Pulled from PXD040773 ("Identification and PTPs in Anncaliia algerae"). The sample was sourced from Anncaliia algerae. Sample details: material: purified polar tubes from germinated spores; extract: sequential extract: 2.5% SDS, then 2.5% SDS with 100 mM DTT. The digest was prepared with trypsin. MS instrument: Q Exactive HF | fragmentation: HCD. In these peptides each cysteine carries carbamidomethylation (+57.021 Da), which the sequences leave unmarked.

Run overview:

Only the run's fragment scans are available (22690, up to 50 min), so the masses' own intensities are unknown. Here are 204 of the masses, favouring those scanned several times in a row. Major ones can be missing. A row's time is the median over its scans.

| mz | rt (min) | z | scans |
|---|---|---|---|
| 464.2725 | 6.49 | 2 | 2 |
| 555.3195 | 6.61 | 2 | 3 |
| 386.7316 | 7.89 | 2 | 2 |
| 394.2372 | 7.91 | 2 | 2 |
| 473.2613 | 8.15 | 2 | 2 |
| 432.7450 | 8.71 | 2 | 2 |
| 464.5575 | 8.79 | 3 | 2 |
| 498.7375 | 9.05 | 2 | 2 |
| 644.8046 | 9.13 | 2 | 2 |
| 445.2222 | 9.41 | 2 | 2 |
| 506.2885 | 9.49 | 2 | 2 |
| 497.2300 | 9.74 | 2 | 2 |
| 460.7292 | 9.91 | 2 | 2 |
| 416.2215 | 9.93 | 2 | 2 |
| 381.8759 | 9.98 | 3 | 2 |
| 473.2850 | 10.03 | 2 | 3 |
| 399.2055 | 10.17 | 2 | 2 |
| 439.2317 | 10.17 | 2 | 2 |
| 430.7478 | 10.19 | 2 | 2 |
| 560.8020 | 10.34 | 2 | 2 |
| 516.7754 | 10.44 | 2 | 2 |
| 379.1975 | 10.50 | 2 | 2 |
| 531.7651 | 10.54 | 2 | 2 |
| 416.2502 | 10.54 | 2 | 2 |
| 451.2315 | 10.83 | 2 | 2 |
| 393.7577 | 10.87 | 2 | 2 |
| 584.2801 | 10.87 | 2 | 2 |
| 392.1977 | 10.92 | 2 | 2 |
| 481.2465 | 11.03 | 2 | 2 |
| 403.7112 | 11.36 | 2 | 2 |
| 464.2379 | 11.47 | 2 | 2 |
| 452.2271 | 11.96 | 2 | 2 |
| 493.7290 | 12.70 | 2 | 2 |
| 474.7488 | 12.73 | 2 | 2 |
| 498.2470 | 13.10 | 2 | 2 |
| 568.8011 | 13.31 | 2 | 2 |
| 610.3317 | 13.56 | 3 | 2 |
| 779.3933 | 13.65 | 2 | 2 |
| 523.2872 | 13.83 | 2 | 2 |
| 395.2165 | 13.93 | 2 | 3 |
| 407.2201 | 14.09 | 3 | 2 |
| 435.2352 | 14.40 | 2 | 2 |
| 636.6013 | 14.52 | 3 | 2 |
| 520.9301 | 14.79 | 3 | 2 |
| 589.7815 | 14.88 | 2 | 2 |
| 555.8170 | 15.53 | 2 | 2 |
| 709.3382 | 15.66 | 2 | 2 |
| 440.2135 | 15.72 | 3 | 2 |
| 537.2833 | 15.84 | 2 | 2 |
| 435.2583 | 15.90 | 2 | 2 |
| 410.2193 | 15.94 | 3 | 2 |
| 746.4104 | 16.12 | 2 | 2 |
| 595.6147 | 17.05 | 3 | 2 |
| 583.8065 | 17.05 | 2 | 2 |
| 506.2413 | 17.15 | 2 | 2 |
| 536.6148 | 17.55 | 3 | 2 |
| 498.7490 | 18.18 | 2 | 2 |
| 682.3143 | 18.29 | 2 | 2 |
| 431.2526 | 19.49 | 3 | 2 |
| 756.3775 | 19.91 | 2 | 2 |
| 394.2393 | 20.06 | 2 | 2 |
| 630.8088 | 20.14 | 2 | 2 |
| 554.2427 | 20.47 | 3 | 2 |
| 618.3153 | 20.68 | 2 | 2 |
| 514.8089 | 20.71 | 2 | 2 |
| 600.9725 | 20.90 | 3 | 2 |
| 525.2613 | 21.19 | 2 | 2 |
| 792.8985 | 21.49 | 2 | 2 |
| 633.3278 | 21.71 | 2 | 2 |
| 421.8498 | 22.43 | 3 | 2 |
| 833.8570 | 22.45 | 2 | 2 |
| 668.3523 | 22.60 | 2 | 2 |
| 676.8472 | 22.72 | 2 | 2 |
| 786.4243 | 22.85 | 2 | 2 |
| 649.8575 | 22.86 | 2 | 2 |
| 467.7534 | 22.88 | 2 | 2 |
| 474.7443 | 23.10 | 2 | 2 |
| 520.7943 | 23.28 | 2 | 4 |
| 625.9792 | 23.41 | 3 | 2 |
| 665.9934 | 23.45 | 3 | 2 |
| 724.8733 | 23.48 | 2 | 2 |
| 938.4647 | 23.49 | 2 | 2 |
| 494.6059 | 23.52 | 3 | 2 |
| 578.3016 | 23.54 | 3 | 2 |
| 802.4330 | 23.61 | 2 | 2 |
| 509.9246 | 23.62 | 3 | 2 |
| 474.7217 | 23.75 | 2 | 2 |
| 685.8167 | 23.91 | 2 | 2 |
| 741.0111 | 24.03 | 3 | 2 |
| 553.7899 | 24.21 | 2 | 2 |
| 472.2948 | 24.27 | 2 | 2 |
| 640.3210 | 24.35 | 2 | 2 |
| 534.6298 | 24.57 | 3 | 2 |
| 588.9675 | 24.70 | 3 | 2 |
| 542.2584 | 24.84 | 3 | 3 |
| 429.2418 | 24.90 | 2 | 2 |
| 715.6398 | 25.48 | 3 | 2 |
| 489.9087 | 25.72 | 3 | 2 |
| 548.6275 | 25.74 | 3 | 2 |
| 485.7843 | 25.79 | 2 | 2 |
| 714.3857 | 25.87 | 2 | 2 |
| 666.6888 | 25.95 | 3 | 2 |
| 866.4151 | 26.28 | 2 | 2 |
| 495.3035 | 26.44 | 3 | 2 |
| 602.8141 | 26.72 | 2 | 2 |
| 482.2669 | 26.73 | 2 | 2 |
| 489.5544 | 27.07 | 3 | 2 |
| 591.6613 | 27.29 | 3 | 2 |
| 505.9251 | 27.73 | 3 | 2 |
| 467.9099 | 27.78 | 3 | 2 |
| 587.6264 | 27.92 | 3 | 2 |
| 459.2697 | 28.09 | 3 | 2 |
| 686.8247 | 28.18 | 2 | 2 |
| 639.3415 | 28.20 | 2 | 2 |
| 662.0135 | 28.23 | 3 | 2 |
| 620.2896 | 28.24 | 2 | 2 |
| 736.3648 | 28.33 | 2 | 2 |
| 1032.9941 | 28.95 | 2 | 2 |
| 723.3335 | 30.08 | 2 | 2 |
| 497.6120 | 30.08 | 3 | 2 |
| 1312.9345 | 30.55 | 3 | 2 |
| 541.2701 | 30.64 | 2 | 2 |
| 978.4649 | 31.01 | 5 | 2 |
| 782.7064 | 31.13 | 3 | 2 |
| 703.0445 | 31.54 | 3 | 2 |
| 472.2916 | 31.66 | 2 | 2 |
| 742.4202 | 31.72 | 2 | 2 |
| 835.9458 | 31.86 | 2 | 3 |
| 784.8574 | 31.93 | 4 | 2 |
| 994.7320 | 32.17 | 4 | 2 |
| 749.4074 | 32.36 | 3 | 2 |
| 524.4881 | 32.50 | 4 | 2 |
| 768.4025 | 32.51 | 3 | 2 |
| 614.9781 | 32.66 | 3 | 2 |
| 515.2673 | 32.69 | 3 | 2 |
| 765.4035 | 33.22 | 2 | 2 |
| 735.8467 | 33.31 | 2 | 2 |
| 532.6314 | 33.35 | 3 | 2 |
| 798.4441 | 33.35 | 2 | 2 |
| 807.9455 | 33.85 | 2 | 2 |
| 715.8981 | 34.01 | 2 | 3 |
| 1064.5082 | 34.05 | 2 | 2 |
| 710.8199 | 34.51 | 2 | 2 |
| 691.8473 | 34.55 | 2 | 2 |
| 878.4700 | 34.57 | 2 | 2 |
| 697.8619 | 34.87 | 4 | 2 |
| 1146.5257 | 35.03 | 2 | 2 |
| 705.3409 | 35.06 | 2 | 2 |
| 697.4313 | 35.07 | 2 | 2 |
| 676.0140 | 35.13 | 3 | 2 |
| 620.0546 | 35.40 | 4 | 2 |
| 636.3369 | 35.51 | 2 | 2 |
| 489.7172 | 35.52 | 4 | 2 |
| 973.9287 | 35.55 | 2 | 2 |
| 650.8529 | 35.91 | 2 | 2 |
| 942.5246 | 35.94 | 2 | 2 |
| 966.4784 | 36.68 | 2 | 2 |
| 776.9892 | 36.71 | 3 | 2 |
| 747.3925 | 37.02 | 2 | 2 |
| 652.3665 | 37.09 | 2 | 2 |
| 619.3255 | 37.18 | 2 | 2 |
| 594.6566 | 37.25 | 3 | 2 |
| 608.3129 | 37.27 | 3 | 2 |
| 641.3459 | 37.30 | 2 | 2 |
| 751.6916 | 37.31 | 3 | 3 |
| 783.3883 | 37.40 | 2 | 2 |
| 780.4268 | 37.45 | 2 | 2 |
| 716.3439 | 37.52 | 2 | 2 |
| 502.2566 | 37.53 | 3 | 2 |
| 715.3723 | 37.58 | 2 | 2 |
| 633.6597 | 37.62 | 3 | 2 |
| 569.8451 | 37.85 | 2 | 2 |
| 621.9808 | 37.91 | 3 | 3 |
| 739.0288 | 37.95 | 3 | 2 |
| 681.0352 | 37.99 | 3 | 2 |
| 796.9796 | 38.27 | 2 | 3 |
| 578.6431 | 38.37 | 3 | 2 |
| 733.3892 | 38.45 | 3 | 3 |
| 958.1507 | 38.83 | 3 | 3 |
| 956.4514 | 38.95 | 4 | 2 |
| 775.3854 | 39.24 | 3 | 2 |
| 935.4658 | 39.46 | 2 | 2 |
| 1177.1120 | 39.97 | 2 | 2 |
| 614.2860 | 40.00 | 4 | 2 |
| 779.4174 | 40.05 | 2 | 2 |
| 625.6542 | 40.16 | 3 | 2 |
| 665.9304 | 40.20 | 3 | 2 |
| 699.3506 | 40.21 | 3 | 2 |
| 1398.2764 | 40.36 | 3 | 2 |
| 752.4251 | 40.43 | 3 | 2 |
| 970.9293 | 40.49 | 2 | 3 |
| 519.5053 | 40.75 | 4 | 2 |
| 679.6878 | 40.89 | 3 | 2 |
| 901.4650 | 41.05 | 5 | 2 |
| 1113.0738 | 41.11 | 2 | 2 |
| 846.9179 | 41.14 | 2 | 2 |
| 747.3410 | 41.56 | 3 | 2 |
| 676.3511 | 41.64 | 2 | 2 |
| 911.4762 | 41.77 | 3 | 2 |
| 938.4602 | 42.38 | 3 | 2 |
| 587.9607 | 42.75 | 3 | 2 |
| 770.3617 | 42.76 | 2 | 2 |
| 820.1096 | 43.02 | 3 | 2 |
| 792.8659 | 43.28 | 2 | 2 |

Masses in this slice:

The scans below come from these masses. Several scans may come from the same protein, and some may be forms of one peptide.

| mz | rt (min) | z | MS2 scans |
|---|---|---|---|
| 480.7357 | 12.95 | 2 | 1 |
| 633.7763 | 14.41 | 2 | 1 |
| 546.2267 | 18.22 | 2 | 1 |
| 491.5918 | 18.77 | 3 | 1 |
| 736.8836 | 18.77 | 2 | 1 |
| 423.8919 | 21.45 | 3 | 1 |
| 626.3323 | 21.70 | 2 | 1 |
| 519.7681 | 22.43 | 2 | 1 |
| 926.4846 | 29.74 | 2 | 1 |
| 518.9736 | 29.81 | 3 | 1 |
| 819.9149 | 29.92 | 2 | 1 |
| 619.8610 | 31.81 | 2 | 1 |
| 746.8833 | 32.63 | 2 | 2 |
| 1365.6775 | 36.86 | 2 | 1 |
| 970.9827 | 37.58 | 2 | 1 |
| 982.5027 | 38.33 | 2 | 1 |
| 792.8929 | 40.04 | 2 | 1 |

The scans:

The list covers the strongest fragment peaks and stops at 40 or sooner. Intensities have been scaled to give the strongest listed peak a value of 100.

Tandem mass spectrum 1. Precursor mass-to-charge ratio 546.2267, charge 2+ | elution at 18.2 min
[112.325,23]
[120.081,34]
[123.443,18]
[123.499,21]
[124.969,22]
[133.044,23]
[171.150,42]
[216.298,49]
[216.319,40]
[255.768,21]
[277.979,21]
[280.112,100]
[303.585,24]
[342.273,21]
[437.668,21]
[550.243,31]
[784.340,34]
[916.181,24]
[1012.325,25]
Rank 1: CFSFDGSSGK - 60%; none of these - 40%
Peak labels:
a2: 280.112
y8: 784.340
Imm-F: 120.081
y6: 550.243
a1: 133.044

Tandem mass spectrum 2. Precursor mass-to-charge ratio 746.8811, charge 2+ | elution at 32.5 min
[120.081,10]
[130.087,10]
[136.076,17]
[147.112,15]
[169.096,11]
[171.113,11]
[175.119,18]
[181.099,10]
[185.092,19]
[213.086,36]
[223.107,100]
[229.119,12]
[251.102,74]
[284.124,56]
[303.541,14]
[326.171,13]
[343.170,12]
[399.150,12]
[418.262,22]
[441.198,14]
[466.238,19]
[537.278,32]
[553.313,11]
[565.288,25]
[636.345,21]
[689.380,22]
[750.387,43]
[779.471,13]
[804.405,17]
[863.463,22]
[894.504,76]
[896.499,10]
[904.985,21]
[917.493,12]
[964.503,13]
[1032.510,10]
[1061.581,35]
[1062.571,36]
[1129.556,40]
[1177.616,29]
Rank 1: SYLPDIDGVDTGIK - 99%
Peak labels:
a2: 223.107
b2: 251.102
y11: 1129.556
y11^2: 565.288
y4: 418.262
y7: 689.380
Imm-Y: 136.076
y8: 804.405
y1: 147.112
internal PDID: 441.198
internal LPD: 326.171
y9: 917.493
y10: 1032.510
y1-17: 130.087

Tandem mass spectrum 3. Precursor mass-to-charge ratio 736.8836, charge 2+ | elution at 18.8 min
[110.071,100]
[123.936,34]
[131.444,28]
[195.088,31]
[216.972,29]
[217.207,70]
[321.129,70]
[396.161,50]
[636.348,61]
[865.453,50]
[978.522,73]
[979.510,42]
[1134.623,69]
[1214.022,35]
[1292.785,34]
Rank 1: SNHGVITLTNFNR - 90%
Peak labels:
Imm-H: 110.071
y8: 978.522
b3-18: 321.129
y10: 1134.623
y11^2: 636.348
y7: 865.453
b4: 396.161
internal HG: 195.088

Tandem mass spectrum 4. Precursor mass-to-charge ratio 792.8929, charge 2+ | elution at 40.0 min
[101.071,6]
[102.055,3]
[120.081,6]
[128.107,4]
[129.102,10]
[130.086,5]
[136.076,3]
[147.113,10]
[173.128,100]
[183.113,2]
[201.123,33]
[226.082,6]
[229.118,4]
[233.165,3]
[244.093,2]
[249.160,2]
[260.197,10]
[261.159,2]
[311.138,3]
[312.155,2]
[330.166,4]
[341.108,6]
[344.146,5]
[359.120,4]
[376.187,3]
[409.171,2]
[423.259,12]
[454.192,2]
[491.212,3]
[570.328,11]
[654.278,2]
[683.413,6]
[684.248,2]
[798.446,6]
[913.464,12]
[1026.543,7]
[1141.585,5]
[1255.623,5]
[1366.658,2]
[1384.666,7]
Rank 1: TVENDLDDLFYLK - 99%
Peak labels:
a2: 173.128
b2: 201.123
y3: 423.259
y7: 913.464
y4: 570.328
y1: 147.113
y2: 260.197
y1-18: 129.102
y11: 1384.666
y8: 1026.543
y6: 798.446
Imm-F: 120.081
internal END-18: 341.108
y5: 683.413
internal EN-18: 226.082
internal DLD: 344.146
y9: 1141.585
y10: 1255.623
y1-17: 130.086
internal END: 359.120
b3: 330.166
internal VE: 229.118
Imm-Y: 136.076
internal DDLF: 491.212
internal DLF: 376.187
Imm-E: 102.055
internal LF-28: 233.165
internal FY: 311.138
internal EN: 244.093
y11-18: 1366.658
internal LF: 261.159
b2-18: 183.113
b3-18: 312.155

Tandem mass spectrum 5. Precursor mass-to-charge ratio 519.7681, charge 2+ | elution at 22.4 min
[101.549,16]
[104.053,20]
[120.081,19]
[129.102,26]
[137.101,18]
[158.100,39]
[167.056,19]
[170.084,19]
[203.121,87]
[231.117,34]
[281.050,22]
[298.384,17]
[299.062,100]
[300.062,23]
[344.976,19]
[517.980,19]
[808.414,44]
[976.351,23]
Rank 1: MVLFENTGK - 60%; none of these - 40%
Peak labels:
a2: 203.121
y7: 808.414
b2: 231.117
y1-18: 129.102
Imm-M: 104.053
Imm-F: 120.081

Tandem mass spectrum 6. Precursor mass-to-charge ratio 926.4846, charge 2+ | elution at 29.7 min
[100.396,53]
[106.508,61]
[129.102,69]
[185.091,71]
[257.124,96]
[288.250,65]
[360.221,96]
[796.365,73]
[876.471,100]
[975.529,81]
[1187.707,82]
Rank 1: AANMNYIVVTGGTLSGVGK - 90%
Peak labels:
y10: 876.471
b3: 257.124
y4: 360.221
y13: 1187.707
y11: 975.529
y1-18: 129.102

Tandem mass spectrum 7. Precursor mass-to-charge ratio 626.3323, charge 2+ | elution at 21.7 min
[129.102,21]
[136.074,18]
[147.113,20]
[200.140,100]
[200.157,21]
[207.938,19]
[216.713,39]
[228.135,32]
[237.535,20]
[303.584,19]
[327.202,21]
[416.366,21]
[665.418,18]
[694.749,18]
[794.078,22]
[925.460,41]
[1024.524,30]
Rank 1: NLVSGVSVYGEK - 90%
Peak labels:
a2: 200.140
y9: 925.460
b2: 228.135
y10: 1024.524
b3: 327.202
y1-18: 129.102
y1: 147.113
Imm-Y: 136.074

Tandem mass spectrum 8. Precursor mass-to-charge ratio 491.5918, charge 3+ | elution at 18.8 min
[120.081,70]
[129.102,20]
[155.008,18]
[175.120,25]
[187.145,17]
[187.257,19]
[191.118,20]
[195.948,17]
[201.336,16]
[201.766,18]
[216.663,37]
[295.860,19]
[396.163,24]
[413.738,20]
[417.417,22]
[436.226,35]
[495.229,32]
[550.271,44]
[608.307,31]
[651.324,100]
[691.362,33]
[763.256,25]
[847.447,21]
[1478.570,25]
Rank 1: SNHGVITLTNFNR - 99%
Peak labels:
y5: 651.324
Imm-F: 120.081
y4: 550.271
y3: 436.226
b7-18: 691.362
b5: 495.229
b6: 608.307
y1: 175.120
b4: 396.163
y7-18: 847.447

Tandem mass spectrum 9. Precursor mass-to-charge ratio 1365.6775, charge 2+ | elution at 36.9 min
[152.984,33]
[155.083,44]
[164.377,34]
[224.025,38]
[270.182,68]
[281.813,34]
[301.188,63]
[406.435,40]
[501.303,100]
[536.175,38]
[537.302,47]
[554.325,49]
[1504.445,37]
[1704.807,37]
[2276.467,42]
Rank 1: GVIVNAITGSSDSFSSSDGTYAISIGPK - 60%; none of these - 40%
Peak labels:
y5: 501.303
b3: 270.182
y3: 301.188
b6: 554.325
b6-17: 537.302
internal GP: 155.083

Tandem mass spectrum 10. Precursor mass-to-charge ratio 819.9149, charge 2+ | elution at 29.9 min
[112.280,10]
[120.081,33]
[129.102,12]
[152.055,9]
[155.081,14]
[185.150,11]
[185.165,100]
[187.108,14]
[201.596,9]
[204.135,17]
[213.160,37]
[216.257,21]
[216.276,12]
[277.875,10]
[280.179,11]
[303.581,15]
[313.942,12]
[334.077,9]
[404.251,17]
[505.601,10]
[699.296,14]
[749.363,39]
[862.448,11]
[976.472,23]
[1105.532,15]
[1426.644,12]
Rank 1: IVSSFENLTEDSLGK - 90%
Peak labels:
a2: 185.165
y7: 749.363
b2: 213.160
Imm-F: 120.081
y2: 204.135
y4: 404.251
y10: 1105.532
y2-17: 187.108
y13: 1426.644
y1-18: 129.102
y8: 862.448

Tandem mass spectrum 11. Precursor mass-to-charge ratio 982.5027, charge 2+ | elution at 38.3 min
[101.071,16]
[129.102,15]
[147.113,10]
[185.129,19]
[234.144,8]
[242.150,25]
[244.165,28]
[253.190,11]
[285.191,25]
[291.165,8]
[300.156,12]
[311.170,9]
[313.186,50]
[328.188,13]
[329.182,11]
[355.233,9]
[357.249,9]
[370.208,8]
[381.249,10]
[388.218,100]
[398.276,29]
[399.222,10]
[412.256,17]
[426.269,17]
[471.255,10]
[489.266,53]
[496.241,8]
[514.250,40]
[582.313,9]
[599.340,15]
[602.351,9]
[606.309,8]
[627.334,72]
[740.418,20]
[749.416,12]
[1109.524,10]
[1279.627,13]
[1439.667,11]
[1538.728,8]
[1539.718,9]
Rank 1: LAAGIVCGIDNMFITPGSK - 98%
Peak labels:
y4: 388.218
y5: 489.266
b4: 313.186
a5: 398.276
internal AGI: 242.150
a4: 285.191
b2: 185.129
b5: 426.269
y1-18: 129.102
y12: 1279.627
y7: 749.416
y13: 1439.667
y1: 147.113
y5-18: 471.255
y10: 1109.524
y6: 602.351
y14: 1538.728
y3: 291.165
y2: 234.144
y4-18: 370.208

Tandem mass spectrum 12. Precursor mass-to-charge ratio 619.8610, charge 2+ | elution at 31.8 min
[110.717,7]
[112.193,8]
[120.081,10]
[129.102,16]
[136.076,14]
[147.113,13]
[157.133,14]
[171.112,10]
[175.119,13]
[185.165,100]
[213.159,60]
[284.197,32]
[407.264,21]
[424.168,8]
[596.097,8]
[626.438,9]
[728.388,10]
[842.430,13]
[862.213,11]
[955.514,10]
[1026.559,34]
Rank 1: IVALNASYFLK - 99%
Peak labels:
a2: 185.165
b2: 213.159
y9: 1026.559
b3: 284.197
y3: 407.264
y1-18: 129.102
Imm-Y: 136.076
y1: 147.113
y7: 842.430
y8: 955.514
Imm-F: 120.081
internal VA: 171.112
y6: 728.388

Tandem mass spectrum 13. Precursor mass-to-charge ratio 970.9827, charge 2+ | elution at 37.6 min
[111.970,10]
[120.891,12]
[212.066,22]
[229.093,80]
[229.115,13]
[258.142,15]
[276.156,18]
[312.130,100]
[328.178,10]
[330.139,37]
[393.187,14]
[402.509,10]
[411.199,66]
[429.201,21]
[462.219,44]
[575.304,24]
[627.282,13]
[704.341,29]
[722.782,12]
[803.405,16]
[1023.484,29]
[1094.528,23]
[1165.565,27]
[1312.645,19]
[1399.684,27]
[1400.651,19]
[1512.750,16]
Rank 1: NNTVLSFAAGYVELGEEK - 99%
Peak labels:
b3-18: 312.130
b2: 229.093
b4-18: 411.199
y4: 462.219
b3: 330.139
y6: 704.341
y9: 1023.484
y11: 1165.565
y13: 1399.684
y5: 575.304
y10: 1094.528
b2-17: 212.066
b4: 429.201
y12: 1312.645
y2: 276.156
y7: 803.405
y14: 1512.750
y2-18: 258.142
internal VE: 229.115

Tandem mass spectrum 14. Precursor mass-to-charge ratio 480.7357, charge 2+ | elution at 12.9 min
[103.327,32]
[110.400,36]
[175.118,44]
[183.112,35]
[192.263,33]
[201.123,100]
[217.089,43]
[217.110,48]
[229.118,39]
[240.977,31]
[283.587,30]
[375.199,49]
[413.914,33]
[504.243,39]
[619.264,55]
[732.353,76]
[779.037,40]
Rank 1: EVLDEAER - 99%
Peak labels:
a2: 201.123
y6: 732.353
y5: 619.264
y3: 375.199
y1: 175.118
b2: 229.118
y4: 504.243

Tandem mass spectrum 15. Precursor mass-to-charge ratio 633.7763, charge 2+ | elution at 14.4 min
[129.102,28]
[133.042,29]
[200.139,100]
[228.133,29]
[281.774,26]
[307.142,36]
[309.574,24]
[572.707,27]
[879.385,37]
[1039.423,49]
Rank 1: NLCSLENECK - 90%
Peak labels:
a2: 200.139
y8: 1039.423
y7: 879.385
y2: 307.142
b2: 228.133
Imm-C(cam): 133.042
y1-18: 129.102

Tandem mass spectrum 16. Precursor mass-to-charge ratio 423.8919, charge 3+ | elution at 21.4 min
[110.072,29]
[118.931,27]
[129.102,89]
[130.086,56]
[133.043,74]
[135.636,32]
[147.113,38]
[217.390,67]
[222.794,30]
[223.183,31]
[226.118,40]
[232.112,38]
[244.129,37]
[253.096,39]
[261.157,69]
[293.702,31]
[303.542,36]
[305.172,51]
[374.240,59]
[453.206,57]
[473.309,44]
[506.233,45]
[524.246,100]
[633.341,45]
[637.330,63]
Rank 1: SIHDALCVLNK - 99%
Peak labels:
b5: 524.246
y1-18: 129.102
Imm-C(cam): 133.043
y2: 261.157
b6: 637.330
y3: 374.240
b4: 453.206
y1-17: 130.086
b5-18: 506.233
y5: 633.341
y4: 473.309
internal HD: 253.096
y1: 147.113
y2-17: 244.129
Imm-H: 110.072

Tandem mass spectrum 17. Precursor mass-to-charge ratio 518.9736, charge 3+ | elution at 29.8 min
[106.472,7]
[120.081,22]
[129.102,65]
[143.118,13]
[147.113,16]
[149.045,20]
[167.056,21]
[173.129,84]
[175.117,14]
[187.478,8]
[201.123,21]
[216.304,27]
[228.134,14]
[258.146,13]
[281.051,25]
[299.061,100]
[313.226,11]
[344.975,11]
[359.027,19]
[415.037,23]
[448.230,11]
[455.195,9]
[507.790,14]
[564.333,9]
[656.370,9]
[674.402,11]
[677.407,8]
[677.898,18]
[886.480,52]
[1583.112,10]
Rank 1: SLGLGIKPDIIICR - 99%
Peak labels:
a2: 173.129
y7: 886.480
b2: 201.123
y12^2: 677.898
y8^2: 507.790
internal GLG: 228.134
y1: 175.117
b3: 258.146
y5: 674.402
y3: 448.230
y9^2: 564.333

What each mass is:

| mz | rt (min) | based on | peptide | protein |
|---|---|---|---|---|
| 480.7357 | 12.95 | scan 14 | EVLDEAER | Uncharacterized protein (A0A059F525) |
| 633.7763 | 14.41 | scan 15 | NLCSLENECK | SUN domain-containing protein (A0A059EYC0) |
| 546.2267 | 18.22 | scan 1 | CFSFDGSSGK (uncertain) | SUN domain-containing protein (A0A059EYC0), if the peptide is right |
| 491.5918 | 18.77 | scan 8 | SNHGVITLTNFNR | Uncharacterized protein (A0A059EXW1) |
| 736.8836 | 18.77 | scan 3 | SNHGVITLTNFNR | Uncharacterized protein (A0A059EXW1) |
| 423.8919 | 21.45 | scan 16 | SIHDALCVLNK | Uncharacterized protein (A0A059F525) |
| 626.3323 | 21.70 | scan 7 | NLVSGVSVYGEK | rRNA 2'-O-methyltransferase fibrillarin (A0A059F4P4) |
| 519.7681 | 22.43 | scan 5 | MVLFENTGK (uncertain) | Uncharacterized protein (A0A059F525), if the peptide is right |
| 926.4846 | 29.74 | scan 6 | AANMNYIVVTGGTLSGVGK | CTP synthase (A0A059F4F8) |
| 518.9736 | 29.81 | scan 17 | SLGLGIKPDIIICR | CTP synthase (A0A059F4F8) |
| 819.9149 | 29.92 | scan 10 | IVSSFENLTEDSLGK | Uncharacterized protein (A0A059F525) |
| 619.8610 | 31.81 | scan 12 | IVALNASYFLK | rRNA 2'-O-methyltransferase fibrillarin (A0A059F4P4) |
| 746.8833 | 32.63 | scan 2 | SYLPDIDGVDTGIK | Uncharacterized protein (A0A059F3S0) |
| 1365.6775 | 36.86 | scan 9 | GVIVNAITGSSDSFSSSDGTYAISIGPK (uncertain) | Uncharacterized protein (A0A059F3S0), if the peptide is right |
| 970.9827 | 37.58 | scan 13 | NNTVLSFAAGYVELGEEK | Uncharacterized protein (A0A059EXW1) |
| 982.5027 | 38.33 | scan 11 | LAAGIVCGIDNMFITPGSK | rRNA 2'-O-methyltransferase fibrillarin (A0A059F4P4) |
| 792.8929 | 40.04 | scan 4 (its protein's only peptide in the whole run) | TVENDLDDLFYLK | Uncharacterized protein (A0A059F0Y3) (rests on one peptide) |

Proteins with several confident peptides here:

- Scans 3, 8 and 13: 2 peptides of Uncharacterized protein (H312_03047, A0A059EXW1). These scans cover residues 35-47 and 87-104 of its 143 residues.
- Scans 6 and 17: 2 peptides of CTP synthase (H312_00760, A0A059F4F8). These scans cover residues 2-20 and 214-227 of its 584 residues.
- Scans 7, 11 and 12: 3 peptides of rRNA 2'-O-methyltransferase fibrillarin (H312_00437, A0A059F4P4). These scans cover residues 55-66, 89-107 and 190-200 of its 261 residues.
- Scans 10, 14 and 16: 3 peptides of Uncharacterized protein (H312_00333, A0A059F525). These scans cover residues 313-327 and 362-380 of its 478 residues. Scan 5 may belong here too.